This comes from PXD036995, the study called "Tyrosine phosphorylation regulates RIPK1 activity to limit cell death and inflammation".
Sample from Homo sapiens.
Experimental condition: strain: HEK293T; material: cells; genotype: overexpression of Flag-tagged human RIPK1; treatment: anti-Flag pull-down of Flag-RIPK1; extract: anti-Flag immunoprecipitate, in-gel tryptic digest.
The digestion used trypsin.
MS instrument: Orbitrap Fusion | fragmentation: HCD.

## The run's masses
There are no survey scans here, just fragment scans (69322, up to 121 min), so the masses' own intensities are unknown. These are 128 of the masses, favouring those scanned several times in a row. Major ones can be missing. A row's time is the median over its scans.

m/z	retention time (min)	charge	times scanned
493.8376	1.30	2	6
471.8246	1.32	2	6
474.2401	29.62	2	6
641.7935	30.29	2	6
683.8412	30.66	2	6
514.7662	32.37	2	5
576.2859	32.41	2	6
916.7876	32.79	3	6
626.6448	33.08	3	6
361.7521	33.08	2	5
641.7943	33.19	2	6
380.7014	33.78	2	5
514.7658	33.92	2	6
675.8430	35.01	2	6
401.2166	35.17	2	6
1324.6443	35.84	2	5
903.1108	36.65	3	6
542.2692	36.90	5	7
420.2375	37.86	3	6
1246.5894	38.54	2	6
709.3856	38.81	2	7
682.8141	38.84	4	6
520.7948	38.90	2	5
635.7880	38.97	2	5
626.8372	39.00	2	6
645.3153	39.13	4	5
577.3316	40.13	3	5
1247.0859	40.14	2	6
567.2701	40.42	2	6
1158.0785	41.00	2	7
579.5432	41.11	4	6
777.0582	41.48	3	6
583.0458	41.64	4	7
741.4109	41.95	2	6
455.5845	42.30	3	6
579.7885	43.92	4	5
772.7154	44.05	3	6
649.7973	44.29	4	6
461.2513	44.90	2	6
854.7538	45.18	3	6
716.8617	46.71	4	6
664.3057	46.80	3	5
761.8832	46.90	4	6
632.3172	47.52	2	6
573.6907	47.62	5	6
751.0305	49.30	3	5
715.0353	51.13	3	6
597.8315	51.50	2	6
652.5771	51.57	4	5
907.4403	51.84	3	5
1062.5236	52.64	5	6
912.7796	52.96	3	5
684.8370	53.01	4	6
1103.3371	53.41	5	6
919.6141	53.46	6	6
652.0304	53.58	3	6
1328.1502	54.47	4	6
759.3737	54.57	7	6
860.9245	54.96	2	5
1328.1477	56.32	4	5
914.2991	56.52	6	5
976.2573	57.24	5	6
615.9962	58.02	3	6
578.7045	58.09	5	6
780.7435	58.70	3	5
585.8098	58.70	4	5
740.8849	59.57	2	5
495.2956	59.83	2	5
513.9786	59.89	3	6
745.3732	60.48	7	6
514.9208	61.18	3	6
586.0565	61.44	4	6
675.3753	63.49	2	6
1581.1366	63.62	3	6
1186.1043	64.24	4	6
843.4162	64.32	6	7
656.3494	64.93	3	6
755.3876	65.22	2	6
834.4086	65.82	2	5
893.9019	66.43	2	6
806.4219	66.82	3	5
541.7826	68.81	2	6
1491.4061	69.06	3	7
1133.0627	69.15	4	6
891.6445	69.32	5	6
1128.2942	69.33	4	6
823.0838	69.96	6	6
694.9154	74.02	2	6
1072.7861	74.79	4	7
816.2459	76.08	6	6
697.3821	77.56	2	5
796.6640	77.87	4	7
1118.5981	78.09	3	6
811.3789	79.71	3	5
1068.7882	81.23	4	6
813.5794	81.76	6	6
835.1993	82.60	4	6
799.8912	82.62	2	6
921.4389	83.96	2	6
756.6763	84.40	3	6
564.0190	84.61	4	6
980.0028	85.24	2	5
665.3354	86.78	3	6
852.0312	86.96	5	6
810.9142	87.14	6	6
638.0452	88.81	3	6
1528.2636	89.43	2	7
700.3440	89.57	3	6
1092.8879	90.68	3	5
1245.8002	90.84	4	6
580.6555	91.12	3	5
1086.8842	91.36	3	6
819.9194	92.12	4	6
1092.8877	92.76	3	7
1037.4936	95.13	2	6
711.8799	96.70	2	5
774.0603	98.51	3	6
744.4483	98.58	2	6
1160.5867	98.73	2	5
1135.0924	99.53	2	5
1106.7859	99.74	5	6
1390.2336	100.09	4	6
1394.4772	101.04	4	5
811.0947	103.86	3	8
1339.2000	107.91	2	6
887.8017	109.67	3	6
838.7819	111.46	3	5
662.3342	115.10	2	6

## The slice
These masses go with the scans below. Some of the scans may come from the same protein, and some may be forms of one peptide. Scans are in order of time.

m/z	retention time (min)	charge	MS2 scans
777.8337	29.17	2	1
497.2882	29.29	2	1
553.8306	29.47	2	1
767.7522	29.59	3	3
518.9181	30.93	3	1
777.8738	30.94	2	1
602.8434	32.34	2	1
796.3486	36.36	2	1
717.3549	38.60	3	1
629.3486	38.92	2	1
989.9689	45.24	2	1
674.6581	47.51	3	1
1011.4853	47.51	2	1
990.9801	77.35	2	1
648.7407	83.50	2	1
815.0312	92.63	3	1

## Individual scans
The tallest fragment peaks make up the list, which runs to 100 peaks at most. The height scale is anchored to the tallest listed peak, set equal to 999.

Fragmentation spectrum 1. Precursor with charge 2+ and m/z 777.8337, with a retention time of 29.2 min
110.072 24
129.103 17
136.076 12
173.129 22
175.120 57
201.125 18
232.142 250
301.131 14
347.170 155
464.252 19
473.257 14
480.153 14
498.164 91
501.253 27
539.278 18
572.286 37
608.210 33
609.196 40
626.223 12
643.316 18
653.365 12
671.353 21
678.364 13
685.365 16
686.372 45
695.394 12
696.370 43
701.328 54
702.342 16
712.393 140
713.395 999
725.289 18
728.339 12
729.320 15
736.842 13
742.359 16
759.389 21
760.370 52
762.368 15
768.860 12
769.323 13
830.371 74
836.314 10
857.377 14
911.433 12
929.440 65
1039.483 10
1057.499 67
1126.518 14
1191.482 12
Annotated peaks: Imm-H (110.072), Imm-Y (136.076), a2+ (173.129), y1+ (175.120), b2+ (201.125), y2+ (232.142), int YH (301.131), y3+ (347.170), a4+ (473.257), y4-H2O+ (480.153), y4+ (498.164), b4+ (501.253), b5+ (572.286), y5-H2O+ (608.210), y5-NH3+ (609.196), y5+ (626.223), b6+ (701.328), y6+ (725.289), precursor-NH3++ (769.323), b7+ (830.371), b8-H2O+ (911.433), b8+ (929.440), b9-H2O+ (1039.483), b9+ (1057.499), y10+ (1191.482)
Peptide candidates: {"TVYHAEEVQC[+47.9847]DGR": "strong, 90%"}

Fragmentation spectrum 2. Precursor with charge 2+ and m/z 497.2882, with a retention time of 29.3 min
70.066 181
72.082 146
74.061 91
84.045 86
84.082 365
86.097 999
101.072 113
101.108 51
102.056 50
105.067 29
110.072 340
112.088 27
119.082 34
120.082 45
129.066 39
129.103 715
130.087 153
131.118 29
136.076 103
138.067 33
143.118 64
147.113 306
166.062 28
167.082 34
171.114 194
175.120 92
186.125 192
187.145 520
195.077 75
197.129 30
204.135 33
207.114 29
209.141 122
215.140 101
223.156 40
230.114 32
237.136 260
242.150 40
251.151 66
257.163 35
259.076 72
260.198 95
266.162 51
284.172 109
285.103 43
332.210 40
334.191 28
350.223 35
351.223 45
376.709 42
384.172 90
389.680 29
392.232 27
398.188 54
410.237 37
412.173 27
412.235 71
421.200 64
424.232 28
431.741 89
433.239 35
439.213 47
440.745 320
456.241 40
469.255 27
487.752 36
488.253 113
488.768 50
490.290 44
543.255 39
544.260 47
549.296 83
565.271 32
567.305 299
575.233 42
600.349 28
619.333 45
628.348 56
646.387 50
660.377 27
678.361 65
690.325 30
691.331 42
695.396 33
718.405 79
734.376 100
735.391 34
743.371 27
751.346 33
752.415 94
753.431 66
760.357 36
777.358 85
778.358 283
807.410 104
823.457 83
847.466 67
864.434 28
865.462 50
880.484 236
Annotated peaks: Imm-P (70.066), Imm-K-NH3 (84.082), Imm-L/I (86.097), Imm-K (101.108), Imm-H (110.072), y1-H2O+ (129.103), y1-NH3+ (130.087), a2+ (143.118), y1+ (147.113), b2+ (171.114), b3+ (242.150), int AGK (257.163), y2-H2O+ (266.162), y2+ (284.172), y6++ (376.709), b5-NH3+ (410.237), y7++ (412.235), int PWH (421.200), b8++ (424.232), y8++ (440.745), int GKPW (469.255), precursor-NH3++ (488.768), y4-H2O+ (549.296), y4+ (567.305), y5-NH3+ (678.361), y5+ (695.396), y6-NH3+ (735.391), y6+ (752.415), y7+ (823.457), b8+ (847.466), y8+ (880.484)
Peptide candidates: {"IGAGKPWHK": "very strong, 99%"}

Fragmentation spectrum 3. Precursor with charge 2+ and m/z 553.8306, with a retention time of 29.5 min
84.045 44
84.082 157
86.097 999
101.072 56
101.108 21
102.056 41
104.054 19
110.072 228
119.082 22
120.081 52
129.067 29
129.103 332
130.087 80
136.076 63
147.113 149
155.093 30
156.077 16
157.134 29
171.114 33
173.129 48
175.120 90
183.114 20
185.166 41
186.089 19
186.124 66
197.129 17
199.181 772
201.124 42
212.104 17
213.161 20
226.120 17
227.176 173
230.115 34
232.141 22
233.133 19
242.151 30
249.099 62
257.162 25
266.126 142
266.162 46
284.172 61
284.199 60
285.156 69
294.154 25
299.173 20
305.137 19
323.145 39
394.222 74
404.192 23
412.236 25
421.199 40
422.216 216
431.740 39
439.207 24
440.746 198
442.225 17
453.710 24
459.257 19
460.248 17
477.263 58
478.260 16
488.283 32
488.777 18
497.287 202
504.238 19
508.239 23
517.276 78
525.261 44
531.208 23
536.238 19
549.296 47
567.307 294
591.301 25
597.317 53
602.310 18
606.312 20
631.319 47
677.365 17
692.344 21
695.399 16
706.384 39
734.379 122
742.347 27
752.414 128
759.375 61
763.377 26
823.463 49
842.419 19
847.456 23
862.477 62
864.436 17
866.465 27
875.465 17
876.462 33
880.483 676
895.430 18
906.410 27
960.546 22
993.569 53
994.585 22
Against scan 2, this peptide measures about 113.08 Da heavier. The peaks in common include that scan's y1+, y2+, y4+, y5+, y7+, y7++, y8+ and y8++. Moved by the same mass: scan 2's b2+ to 284.199 (b3+ here), b8+ to 960.546 (b9+ here).
Annotated peaks: Imm-K-NH3 (84.082), Imm-L/I (86.097), int GA-CO (101.072), Imm-K (101.108), Imm-H (110.072), int GA (129.067), y1-H2O+ (129.103), y1-NH3+ (130.087), y1+ (147.113), int IG (171.114), int GAG (186.089), int GK (186.124), a2+ (199.181), b2+ (227.176), int IGA (242.151), int AGK (257.162), y2-H2O+ (266.162), y2+ (284.172), b3+ (284.199), int IGAG (299.173), y7++ (412.236), int PWH (421.199), y8++ (440.746), y9-NH3++ (488.777), y9++ (497.287), y4-H2O+ (549.296), y4+ (567.307), y5+ (695.399), y7+ (823.463), y8+ (880.483), b9+ (960.546), y9+ (993.569)
Peptide candidates: {"IIGAGKPWHK": "very strong, 99%"}

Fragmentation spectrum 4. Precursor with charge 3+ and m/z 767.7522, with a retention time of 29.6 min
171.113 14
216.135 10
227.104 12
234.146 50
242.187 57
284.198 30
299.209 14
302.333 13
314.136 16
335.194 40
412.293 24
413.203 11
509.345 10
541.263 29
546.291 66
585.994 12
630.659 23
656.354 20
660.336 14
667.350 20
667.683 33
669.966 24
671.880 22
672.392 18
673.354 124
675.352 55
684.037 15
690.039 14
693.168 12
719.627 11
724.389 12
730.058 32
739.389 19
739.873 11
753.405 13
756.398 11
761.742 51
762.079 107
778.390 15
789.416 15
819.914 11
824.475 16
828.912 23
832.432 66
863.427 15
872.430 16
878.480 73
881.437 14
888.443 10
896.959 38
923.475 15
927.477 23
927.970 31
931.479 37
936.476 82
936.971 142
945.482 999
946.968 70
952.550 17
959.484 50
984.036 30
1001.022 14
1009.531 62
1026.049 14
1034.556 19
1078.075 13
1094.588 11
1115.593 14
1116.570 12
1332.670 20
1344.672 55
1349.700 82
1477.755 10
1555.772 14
Annotated peaks: b2+ (171.113), y2-H2O+ (216.135), int PE (227.104), y2+ (234.146), int IK (242.187), b3+ (284.198), int GIK (299.209), int PES (314.136), y3+ (335.194), b4+ (412.293), int PESV (413.203), b5+ (509.345), int PESVQ (541.263), y5+ (546.291), y6+ (660.336), b12++ (671.880), y18+++ (673.354), y12++ (675.352), y20+++ (730.058), y13++ (739.389), precursor-H2O+++ (761.742), precursor-NH3+++ (762.079), y15++ (832.432), b16++ (878.480), y16-NH3++ (888.443), y16++ (896.959), y17-H2O++ (936.476), y17-NH3++ (936.971), y17++ (945.482), b9+ (952.550), y9+ (959.484), b18++ (984.036), y18-NH3++ (1001.022), y18++ (1009.531), b19-NH3++ (1026.049), b19++ (1034.556), b20++ (1078.075), y20++ (1094.588), y10+ (1115.593), y12-NH3+ (1332.670), y12+ (1349.700), y13+ (1477.755)
Peptide candidates: {"LGIKPESVQPHRPTTNPNTSK": "very strong, 99%"}

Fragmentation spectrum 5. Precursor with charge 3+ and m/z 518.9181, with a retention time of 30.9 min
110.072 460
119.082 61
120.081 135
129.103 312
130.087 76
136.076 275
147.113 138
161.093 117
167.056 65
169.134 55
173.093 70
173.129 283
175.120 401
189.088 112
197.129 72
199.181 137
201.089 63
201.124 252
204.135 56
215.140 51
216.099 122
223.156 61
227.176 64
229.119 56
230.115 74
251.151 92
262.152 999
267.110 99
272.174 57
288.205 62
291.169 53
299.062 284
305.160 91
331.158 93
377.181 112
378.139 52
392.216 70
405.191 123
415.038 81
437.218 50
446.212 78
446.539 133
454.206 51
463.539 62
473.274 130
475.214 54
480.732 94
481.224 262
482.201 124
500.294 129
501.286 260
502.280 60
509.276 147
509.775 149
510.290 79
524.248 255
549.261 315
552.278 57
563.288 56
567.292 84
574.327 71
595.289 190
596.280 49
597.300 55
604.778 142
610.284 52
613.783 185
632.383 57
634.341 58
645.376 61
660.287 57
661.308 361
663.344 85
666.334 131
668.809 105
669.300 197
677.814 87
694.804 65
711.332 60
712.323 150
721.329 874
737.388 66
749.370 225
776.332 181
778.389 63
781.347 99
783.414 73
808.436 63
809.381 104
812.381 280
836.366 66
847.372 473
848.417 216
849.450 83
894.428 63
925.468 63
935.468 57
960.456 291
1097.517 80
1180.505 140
Annotated peaks: Imm-H (110.072), Imm-F (120.081), a2+ (173.129), y1+ (175.120), b2+ (201.124), int SQ (216.099), int HL-CO (223.156), int HL (251.151), y2+ (262.152), int EH (267.110), y5++ (331.158), y3+ (377.181), int HLAD (437.218), y8++ (480.732), y12+++ (481.224), int SQEH (482.201), y4+ (524.248), y9++ (549.261), a5+ (567.292), b5+ (595.289), y10-H2O++ (604.778), y10++ (613.783), y5+ (661.308), y11-H2O++ (668.809), y11-NH3++ (669.300), y11++ (677.814), y12-H2O++ (712.323), y12++ (721.329), y6+ (776.332), y7+ (847.372), b8+ (894.428), y8+ (960.456), y9+ (1097.517)
Peptide candidates: {"ISQEHLADHFDSR": "very strong, 99%"}

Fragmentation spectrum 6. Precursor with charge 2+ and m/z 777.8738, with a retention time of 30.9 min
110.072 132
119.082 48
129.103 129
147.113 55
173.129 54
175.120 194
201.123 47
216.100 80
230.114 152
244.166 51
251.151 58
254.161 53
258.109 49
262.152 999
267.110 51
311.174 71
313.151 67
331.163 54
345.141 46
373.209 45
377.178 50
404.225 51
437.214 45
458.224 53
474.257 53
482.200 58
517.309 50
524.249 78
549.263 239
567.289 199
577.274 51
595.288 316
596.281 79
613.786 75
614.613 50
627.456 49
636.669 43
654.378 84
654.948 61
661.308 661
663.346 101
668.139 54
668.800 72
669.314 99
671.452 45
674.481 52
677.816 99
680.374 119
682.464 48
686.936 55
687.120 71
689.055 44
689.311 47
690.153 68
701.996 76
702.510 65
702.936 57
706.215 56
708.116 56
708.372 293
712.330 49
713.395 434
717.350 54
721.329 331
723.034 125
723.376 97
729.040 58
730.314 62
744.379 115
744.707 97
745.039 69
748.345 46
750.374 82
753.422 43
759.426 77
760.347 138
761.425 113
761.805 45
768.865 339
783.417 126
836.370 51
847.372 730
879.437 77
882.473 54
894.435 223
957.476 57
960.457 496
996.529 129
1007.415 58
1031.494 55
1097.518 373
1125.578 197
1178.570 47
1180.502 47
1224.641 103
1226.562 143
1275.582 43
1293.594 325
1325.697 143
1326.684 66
Same neutral mass as scan 5, at another charge and at about the same time. Recurring here: that scan's y5+, y7+, y8+, y9+, y9++, y10++, y11++ and y12++.
Annotated peaks: Imm-H (110.072), a2+ (173.129), y1+ (175.120), b2+ (201.123), int SQ (216.100), int QE-CO (230.114), int HL (251.151), int QE (258.109), y2+ (262.152), int EH (267.110), b3-H2O+ (311.174), int SQE (345.141), y3+ (377.178), int HLAD (437.214), b4+ (458.224), int SQEH (482.200), y4+ (524.249), y9++ (549.263), a5+ (567.289), b5-H2O+ (577.274), b5+ (595.288), y10++ (613.786), y5+ (661.308), y11++ (677.816), a6+ (680.374), b6+ (708.372), y12-H2O++ (712.330), y12++ (721.329), precursor-H2O++ (768.865), y7+ (847.372), b8+ (894.435), y8+ (960.457), b9+ (1031.494), y9+ (1097.518), b10+ (1178.570), y10+ (1226.562), b11-H2O+ (1275.582), b11+ (1293.594)
Peptide candidates: {"ISQEHLADHFDSR": "very strong, 99%"}

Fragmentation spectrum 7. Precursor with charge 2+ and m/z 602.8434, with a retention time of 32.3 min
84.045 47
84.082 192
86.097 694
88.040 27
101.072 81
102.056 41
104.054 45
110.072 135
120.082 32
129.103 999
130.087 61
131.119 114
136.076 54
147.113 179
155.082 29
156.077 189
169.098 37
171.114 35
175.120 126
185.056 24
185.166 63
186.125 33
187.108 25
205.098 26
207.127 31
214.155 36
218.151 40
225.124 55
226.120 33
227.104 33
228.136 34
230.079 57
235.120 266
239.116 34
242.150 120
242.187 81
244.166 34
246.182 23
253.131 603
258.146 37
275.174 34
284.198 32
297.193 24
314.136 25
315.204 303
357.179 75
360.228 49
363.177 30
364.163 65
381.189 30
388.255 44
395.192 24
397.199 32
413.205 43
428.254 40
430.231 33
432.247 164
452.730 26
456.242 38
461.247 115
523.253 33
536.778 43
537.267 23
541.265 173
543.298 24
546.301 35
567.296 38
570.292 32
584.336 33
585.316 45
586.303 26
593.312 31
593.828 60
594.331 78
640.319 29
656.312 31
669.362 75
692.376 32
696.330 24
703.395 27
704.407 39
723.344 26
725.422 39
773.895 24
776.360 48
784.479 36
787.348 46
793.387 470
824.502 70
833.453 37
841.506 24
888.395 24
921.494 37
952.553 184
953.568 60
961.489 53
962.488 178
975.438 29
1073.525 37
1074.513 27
Against scan 4, the neutral mass is about 1096.56 Da lighter. Recurring here: scan 4's b2+, b3+ and b9+. Shifted by that mass, divided by the ion's charge: that scan's y12+ to 253.131 (y2+ here), y13+ to 381.189 (y3+ here), y17++ to 397.199 (y7++ here), y18++ to 461.247 (y8++ here), y20++ to 546.301 (y10++ here).
Annotated peaks: Imm-E-H2O (84.045), Imm-K-NH3 (84.082), Imm-L/I (86.097), Imm-Q (101.072), Imm-E (102.056), Imm-H (110.072), y1+ (156.077), b2+ (171.114), y2-H2O+ (235.120), y2+ (253.131), b3+ (284.198), int PES (314.136), y3-H2O+ (363.177), y3-NH3+ (364.163), y3+ (381.189), y7++ (397.199), int PESV (413.205), y8-NH3++ (452.730), y8++ (461.247), int PESVQ (541.265), y10++ (546.301), y5+ (567.296), precursor-H2O++ (593.828), precursor-NH3++ (594.331), y6+ (696.330), b7+ (725.422), y7-NH3+ (776.360), y7+ (793.387), b8+ (824.502), y8+ (921.494), b9+ (952.553)
Peptide candidates: {"LGIKPESVQPH": "very strong, 99%"}

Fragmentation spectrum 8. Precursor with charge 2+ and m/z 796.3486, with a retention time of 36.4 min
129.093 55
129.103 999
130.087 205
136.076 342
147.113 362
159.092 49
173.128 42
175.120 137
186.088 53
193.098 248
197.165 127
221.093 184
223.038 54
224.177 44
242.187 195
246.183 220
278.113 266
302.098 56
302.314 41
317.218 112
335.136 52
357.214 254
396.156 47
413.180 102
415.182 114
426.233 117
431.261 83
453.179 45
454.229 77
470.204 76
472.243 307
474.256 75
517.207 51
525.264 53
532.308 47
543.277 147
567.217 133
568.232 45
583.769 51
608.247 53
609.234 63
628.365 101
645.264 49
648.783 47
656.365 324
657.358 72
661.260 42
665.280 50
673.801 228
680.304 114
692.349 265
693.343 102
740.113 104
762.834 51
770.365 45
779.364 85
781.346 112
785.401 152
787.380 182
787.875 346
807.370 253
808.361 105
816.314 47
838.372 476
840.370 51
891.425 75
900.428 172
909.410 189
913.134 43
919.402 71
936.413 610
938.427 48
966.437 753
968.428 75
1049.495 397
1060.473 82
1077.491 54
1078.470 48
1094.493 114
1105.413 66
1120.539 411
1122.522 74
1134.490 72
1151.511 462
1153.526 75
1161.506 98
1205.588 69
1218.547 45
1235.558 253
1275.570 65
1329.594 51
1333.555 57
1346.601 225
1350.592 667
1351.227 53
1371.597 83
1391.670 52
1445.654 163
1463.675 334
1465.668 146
Annotated peaks: Imm-Y (136.076), y1+ (175.120), int GAG (186.088), a2+ (193.098), b2+ (221.093), b3+ (278.113), y3+ (453.179), y4+ (567.217), b6-H2O+ (608.247), b6-NH3+ (609.234), y12-H2O++ (648.783), b7-H2O+ (665.280), y5+ (680.304), y6+ (781.346), y7+ (838.372), y8+ (909.410), y9+ (966.437), y10+ (1094.493), y11-NH3+ (1134.490), y11+ (1151.511), y13+ (1371.597)
Peptide candidates: {"GYGYGQGAGTLNM[+31.9898]DR": "strong, 90%"}

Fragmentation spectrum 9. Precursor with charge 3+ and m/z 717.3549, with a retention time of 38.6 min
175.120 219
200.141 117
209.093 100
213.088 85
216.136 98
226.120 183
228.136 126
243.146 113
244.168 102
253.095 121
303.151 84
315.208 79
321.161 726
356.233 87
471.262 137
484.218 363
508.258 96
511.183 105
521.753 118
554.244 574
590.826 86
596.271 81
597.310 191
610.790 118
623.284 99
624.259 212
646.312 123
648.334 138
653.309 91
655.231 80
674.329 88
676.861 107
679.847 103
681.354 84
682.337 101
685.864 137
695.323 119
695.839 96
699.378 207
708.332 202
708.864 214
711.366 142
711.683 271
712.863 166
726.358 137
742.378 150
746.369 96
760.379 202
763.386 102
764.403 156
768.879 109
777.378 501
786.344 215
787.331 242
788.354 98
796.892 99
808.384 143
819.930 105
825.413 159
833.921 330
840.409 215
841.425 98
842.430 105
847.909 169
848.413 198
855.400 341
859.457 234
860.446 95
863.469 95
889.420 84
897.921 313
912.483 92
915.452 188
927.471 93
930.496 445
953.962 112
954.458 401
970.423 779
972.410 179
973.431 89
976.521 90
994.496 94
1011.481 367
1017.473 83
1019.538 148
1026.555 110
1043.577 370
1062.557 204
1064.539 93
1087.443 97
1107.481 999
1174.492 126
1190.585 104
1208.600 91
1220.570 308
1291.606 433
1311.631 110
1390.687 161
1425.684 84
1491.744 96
Annotated peaks: int NL-CO (200.141), b2-NH3+ (226.120), int NL (228.136), b2+ (243.146), int HD (253.095), y2-H2O+ (303.151), y2+ (321.161), b3+ (356.233), b4+ (471.262), y3+ (484.218), int HDEE (511.183), y8++ (554.244), b11++ (590.826), y4+ (597.310), y9++ (610.790), y10++ (646.312), b12++ (648.334), y11++ (695.839), y5-H2O+ (708.332), precursor-H2O+++ (711.366), precursor-NH3+++ (711.683), b13++ (712.863), y5+ (726.358), b7-H2O+ (742.378), y12++ (746.369), b7+ (760.379), b14-NH3++ (768.879), b14++ (777.378), y13++ (796.892), b15-NH3++ (825.413), b15++ (833.921), y14++ (840.409), b8-NH3+ (842.430), y6+ (855.400), b8+ (859.457), y15-NH3++ (889.420), y15++ (897.921), b9-H2O+ (912.483), b16++ (915.452), b9+ (930.496), y16++ (954.458), y7+ (970.423), y17++ (1011.481), b10-NH3+ (1026.555), b10+ (1043.577), y8+ (1107.481), y9+ (1220.570), y10+ (1291.606), y11+ (1390.687), y12+ (1491.744)
Peptide candidates: {"KNLDSTTVAIHDEEIYC[+71.0371]K": "moderate, 75%"}

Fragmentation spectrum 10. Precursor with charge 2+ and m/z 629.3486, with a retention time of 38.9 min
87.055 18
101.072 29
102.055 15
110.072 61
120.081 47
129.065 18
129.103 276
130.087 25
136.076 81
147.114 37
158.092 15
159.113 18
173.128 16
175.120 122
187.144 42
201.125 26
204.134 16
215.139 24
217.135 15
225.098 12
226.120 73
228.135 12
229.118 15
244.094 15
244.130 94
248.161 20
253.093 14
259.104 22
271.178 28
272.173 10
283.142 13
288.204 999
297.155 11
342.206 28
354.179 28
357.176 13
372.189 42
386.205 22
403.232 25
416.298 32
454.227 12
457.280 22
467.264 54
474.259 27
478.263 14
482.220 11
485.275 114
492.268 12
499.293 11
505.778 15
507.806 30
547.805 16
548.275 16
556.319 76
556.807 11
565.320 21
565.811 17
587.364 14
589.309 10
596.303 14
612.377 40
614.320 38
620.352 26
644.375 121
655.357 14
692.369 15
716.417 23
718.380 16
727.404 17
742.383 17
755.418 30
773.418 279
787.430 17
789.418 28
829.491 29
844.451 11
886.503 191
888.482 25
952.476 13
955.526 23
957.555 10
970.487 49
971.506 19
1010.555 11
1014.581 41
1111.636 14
Annotated peaks: a2+ (101.072), Imm-E (102.055), b2+ (129.065), y1-NH3+ (158.092), y1+ (175.120), int ID-CO (201.125), int ID (229.118), b3+ (244.094), int DK (244.130), y2-NH3+ (271.178), y2+ (288.204), int IDI (342.206), b4-H2O+ (354.179), int GAID (357.176), b4+ (372.189), y3-NH3+ (386.205), y3+ (403.232), a5+ (457.280), b5-H2O+ (467.264), b5+ (485.275), y4-NH3+ (499.293), y9++ (507.806), y10-H2O++ (556.319), y10-NH3++ (556.807), y10++ (565.320), b6-H2O+ (596.303), b6+ (614.320), y6+ (644.375), b8+ (742.383), y7+ (773.418), y8+ (886.503), b10-H2O+ (952.476), b10+ (970.487)
Peptide candidates: {"GADKIEGAIDIR": "very strong, 99%"}
Probably co-isolated: SGNIVAGIANESK, charge 2, m/z 630.34; its peaks: y1+ (147.114), b3+ (259.104), y7+ (718.380), y8+ (789.418), y9+ (888.482)

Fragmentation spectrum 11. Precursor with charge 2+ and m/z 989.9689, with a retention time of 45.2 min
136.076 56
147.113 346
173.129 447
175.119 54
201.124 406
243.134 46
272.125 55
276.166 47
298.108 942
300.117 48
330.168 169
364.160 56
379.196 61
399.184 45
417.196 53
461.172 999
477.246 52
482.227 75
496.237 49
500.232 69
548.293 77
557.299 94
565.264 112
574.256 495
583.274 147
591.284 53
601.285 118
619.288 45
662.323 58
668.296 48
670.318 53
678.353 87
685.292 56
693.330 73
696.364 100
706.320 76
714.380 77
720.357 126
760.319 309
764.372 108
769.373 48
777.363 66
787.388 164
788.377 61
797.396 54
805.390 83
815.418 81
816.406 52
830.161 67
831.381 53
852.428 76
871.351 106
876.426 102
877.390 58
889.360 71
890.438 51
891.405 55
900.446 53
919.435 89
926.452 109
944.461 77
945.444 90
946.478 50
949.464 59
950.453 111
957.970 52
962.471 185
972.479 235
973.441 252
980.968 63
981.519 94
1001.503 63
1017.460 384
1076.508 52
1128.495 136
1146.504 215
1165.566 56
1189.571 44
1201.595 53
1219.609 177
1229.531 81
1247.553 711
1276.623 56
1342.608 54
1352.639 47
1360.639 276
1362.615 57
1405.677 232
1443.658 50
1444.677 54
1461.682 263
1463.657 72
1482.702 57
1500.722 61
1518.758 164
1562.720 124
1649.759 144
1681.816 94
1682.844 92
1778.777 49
Annotated peaks: Imm-Y (136.076), y1+ (147.113), a2+ (173.129), b2+ (201.124), int LE (243.134), y2+ (298.108), b3+ (330.168), b4-H2O+ (399.184), b4+ (417.196), y3+ (461.172), b5-H2O+ (500.232), y4+ (574.256), b6-H2O+ (601.285), b6+ (619.288), y5-H2O+ (685.292), y6+ (760.319), b8-H2O+ (815.418), y7-H2O+ (871.351), y7+ (889.360), b9-H2O+ (944.461), b9+ (962.471), precursor-H2O++ (980.968), y8+ (1017.460), y9-H2O+ (1128.495), y9+ (1146.504), b11-H2O+ (1201.595), b11+ (1219.609), y10-H2O+ (1229.531), y10+ (1247.553), b12+ (1276.623), y11-H2O+ (1342.608), y11+ (1360.639), b13+ (1405.677), y12-H2O+ (1443.658), y12+ (1461.682), b14+ (1518.758), y13+ (1562.720), y14+ (1649.759), b15+ (1681.816)
Peptide candidates: {"SLESTTLTEKEGEIYC[+47.9847]K": "strong, 90%"}

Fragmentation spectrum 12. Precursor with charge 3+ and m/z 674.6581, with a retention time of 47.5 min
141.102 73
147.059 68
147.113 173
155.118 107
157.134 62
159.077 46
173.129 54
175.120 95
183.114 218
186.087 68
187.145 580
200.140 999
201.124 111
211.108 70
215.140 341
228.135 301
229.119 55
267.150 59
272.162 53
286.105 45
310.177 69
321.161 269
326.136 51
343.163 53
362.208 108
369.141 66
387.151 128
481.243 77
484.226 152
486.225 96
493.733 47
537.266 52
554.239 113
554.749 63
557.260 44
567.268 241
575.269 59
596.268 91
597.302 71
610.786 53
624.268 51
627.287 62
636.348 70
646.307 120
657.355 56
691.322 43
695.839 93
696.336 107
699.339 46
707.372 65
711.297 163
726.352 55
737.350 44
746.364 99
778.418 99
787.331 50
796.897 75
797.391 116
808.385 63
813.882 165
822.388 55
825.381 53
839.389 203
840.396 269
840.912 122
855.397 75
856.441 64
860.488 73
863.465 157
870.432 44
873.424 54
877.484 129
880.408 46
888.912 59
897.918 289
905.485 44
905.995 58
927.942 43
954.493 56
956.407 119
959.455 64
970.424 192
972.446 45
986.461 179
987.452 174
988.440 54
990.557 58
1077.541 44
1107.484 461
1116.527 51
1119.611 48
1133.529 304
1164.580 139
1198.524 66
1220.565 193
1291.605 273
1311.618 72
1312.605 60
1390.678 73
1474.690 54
Annotated peaks: y1+ (147.113), int TV-CO (173.129), int TV-H2O (183.114), a2+ (200.140), int TV (201.124), b2-NH3+ (211.108), b2+ (228.135), int LD (229.119), int TVA (272.162), y2+ (321.161), b3-NH3+ (326.136), b3+ (343.163), y3+ (484.226), y8++ (554.239), y9++ (610.786), y10++ (646.307), y11++ (695.839), y11++ isotope (696.336), y5+ (726.352), y12++ (746.364), y13++ (796.897), y6+ (855.397), y15-H2O++ (888.912), y15++ (897.918), y7+ (970.424), y8+ (1107.484), y9+ (1220.565), y10+ (1291.605), y11+ (1390.678), y12-NH3+ (1474.690)
Peptide candidates: {"NLDSTTVAIHDEEIYC[+71.0371]K": "strong, 90%"}

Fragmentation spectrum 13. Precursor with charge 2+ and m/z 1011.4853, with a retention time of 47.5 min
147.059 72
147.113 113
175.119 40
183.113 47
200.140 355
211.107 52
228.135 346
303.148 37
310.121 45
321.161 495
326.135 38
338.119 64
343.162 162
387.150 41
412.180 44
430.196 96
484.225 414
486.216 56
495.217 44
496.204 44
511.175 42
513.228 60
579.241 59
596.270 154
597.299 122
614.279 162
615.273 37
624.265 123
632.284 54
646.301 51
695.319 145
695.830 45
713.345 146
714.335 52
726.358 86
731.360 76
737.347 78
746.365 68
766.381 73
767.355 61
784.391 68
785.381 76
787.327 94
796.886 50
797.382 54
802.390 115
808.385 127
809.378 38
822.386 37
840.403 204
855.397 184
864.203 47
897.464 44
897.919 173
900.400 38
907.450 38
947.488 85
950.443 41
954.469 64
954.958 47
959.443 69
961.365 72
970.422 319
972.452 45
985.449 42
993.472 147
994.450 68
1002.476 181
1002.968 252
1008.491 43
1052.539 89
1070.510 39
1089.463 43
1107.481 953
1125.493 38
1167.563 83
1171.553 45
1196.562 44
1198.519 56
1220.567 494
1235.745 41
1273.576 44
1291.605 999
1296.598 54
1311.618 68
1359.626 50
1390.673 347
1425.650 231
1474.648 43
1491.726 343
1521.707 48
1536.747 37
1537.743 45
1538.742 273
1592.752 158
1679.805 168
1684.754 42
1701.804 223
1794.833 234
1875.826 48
The same neutral mass as scan 12, at another charge and at about the same time. Shared peaks include scan 12's y8+, y9+, y10+, y10++, y11+, y12++, y13++ and y15++.
Annotated peaks: y1+ (147.113), a2+ (200.140), b2-NH3+ (211.107), b2+ (228.135), y2-H2O+ (303.148), int YC[+71.0371]-CO (310.121), y2+ (321.161), b3-NH3+ (326.135), int YC[+71.0371] (338.119), b3+ (343.162), b4-H2O+ (412.180), b4+ (430.196), y3+ (484.225), b5-H2O+ (513.228), b6-H2O+ (614.279), b6-NH3+ (615.273), b6+ (632.284), y10++ (646.301), b7-H2O+ (713.345), b7-NH3+ (714.335), y5+ (726.358), b7+ (731.360), y12++ (746.365), b8-H2O+ (784.391), b8-NH3+ (785.381), y13++ (796.886), y13++ isotope (797.382), b8+ (802.390), y14++ (840.403), y6+ (855.397), b9-H2O+ (897.464), y15++ (897.919), y16++ (954.469), y7+ (970.422), precursor-H2O++ (1002.476), precursor-NH3++ (1002.968), b10+ (1052.539), y8-H2O+ (1089.463), y8+ (1107.481), b11+ (1167.563), y9+ (1220.567), y10+ (1291.605), b12+ (1296.598), y11+ (1390.673), b13+ (1425.650), y12+ (1491.726), b14-NH3+ (1521.707), b14+ (1538.742), y13+ (1592.752), y14+ (1679.805), b15+ (1701.804), y15+ (1794.833)
Peptide candidates: {"NLDSTTVAIHDEEIYC[+71.0371]K": "strong, 90%"}

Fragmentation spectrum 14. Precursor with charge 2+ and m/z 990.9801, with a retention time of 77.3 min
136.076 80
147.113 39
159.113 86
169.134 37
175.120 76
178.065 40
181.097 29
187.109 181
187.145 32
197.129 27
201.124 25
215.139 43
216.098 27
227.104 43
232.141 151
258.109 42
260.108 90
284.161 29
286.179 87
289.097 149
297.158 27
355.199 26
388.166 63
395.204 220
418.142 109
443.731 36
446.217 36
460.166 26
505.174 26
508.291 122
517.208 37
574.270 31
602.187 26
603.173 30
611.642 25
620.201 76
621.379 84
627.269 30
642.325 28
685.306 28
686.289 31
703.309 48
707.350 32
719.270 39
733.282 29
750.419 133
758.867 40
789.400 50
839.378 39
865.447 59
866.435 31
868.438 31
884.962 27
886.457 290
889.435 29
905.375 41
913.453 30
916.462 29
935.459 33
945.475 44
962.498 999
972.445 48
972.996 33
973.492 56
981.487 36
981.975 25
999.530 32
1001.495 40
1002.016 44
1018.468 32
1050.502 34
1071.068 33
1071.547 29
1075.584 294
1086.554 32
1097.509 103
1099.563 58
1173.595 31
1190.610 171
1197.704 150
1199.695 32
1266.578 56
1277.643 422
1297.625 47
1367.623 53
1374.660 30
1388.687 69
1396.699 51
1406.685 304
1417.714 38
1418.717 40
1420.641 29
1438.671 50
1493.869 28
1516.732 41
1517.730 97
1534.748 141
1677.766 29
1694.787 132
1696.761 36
Annotated peaks: Imm-Y (136.076), a2+ (159.113), y1+ (175.120), b2+ (187.109), y2+ (232.141), int QE (258.109), int VC[+57.0215] (260.108), b3+ (286.179), int C[+57.0215]Q (289.097), int VC[+57.0215]Q (388.166), y3+ (395.204), int C[+57.0215]QE (418.142), int C[+57.0215]QES (505.174), y4+ (508.291), int VC[+57.0215]QE (517.208), b5+ (574.270), y5+ (621.379), b6-H2O+ (685.306), b6-NH3+ (686.289), b6+ (703.309), y6+ (750.419), y13-H2O++ (758.867), y14-NH3++ (839.378), y7+ (865.447), b8+ (905.375), y8-NH3+ (945.475), y8+ (962.498), precursor-H2O++ (981.487), precursor-NH3++ (981.975), b9+ (1018.468), y9+ (1075.584), b10-H2O+ (1097.509), y10-NH3+ (1173.595), y10+ (1190.610), y11+ (1277.643), y12-H2O+ (1388.687), y12+ (1406.685), y13-H2O+ (1516.732), y13-NH3+ (1517.730), y13+ (1534.748), y14-NH3+ (1677.766), y14+ (1694.787)
Peptide candidates: {"SVVC[+57.0215]QESDLPDELLYGR isolated at M+1": "strong, 90%"}

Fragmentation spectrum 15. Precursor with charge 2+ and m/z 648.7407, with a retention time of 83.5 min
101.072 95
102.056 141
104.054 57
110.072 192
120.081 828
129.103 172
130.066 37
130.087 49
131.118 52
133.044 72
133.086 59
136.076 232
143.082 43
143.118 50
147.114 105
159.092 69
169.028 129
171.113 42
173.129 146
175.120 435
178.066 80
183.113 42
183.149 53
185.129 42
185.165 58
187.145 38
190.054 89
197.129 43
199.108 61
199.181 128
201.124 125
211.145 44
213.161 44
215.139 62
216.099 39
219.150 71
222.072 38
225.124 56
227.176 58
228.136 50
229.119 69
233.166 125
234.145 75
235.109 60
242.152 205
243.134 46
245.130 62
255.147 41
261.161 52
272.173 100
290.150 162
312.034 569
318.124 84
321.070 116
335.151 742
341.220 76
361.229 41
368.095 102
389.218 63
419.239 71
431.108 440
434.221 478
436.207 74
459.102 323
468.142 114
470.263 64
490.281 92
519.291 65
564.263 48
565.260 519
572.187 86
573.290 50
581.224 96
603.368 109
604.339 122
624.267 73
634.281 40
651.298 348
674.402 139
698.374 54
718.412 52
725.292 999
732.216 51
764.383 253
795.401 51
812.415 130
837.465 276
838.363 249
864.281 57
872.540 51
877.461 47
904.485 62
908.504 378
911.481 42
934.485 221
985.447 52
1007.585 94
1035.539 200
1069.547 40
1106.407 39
Annotated peaks: Imm-M (104.054), Imm-F (120.081), Imm-C(cam) (133.044), y1+ (175.120), int FL-CO (233.166), int FL (261.161), b2+ (312.034), y2-NH3+ (318.124), y2+ (335.151), a3+ (431.108), y3+ (434.221), b3+ (459.102), y4+ (565.260), b4+ (572.187), int C[+57.0215]FLC[+57.0215] (581.224), y5+ (725.292), b5+ (732.216), y7+ (985.447)
Peptide candidates: {"C[+47.9847]C[+57.0215]FLC[+57.0215]MVC[+57.0215]R": "strong, 90%"}

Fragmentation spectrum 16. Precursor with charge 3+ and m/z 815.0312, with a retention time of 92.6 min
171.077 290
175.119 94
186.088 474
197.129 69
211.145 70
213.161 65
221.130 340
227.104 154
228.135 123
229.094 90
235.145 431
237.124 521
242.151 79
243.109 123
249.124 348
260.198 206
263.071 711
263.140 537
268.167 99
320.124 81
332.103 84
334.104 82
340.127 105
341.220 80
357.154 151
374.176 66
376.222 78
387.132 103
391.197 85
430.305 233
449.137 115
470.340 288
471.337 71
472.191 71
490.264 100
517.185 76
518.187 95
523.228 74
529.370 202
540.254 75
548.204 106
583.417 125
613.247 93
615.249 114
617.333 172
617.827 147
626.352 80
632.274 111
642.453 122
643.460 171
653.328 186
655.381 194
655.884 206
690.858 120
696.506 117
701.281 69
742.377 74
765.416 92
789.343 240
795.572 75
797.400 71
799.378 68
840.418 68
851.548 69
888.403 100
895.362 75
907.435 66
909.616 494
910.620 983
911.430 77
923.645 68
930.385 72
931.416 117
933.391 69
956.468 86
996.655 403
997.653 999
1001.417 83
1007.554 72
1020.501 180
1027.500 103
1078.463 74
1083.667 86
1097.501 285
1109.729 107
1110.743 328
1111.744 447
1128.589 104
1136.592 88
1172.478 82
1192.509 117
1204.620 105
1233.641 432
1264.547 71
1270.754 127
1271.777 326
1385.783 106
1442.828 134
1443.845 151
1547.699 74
Annotated peaks: a2+ (235.145), y2+ (237.124), b2+ (263.140), b3+ (376.222), b4+ (490.264), b5+ (653.328), b6-NH3+ (799.378), b7+ (931.416), b8+ (1078.463), b9+ (1192.509), b13+ (1547.699)
Peptide candidates: {"VYINYYDM[+15.9949]NAANVGWNNSTFA": "strong, 90%"}
Probably co-isolated: NAGNC[+57.0215]LSPAVIVGLLK, charge 2, m/z 813.46; its peaks: b2+ (186.088), b3+ (243.109), y2+ (260.198), b4+ (357.154), y4+ (430.305), b5+ (517.185), y5+ (529.370), y6+ (642.453), y9+ (909.616), y10+ (996.655), y11+ (1109.729)

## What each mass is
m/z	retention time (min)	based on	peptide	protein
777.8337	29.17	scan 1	TVYHAEEVQC[+47.9847]DGR	CSRP2
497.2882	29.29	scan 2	IGAGKPWHK	CSRP2
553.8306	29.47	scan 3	IIGAGKPWHK	CSRP2
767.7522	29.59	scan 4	LGIKPESVQPHRPTTNPNTSK	CSRP2
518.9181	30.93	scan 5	ISQEHLADHFDSR	PLCG1
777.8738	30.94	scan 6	ISQEHLADHFDSR	PLCG1
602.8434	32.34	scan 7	LGIKPESVQPH	CSRP2
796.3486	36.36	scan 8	GYGYGQGAGTLNM[+31.9898]DR	CSRP2
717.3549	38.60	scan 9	KNLDSTTVAIHDEEIYC[+71.0371]K (uncertain)	CSRP2, if the peptide is right
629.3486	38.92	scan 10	GADKIEGAIDIR	PLCG1
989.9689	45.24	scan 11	SLESTTLTEKEGEIYC[+47.9847]K	CSRP2
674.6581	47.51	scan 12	NLDSTTVAIHDEEIYC[+71.0371]K	CSRP2
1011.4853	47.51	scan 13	NLDSTTVAIHDEEIYC[+71.0371]K	CSRP2
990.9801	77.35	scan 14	SVVC[+57.0215]QESDLPDELLYGR isolated at M+1	LANCL2
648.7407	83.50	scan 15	C[+47.9847]C[+57.0215]FLC[+57.0215]MVC[+57.0215]R	CSRP2
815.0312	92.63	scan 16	VYINYYDM[+15.9949]NAANVGWNNSTFA	MIF

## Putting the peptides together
- Scans 1, 2, 3, 4, 7, 8, 11, 12, 13 and 15: 9 peptides of Cysteine and glycine-rich protein 2 (CSRP2, Q16527). These scans cover residues 16-28, 33-41, 43-59, 70-84, 88-108, 132-141 and 152-168 of its 193 residues. Scan 9 may belong here too.
- Scans 5, 6 and 10: 2 peptides of 1-phosphatidylinositol 4,5-bisphosphate phosphodiesterase gamma-1 (PLCG1, P19174). These scans cover residues 65-76 and 1262-1274 of its 1290 residues.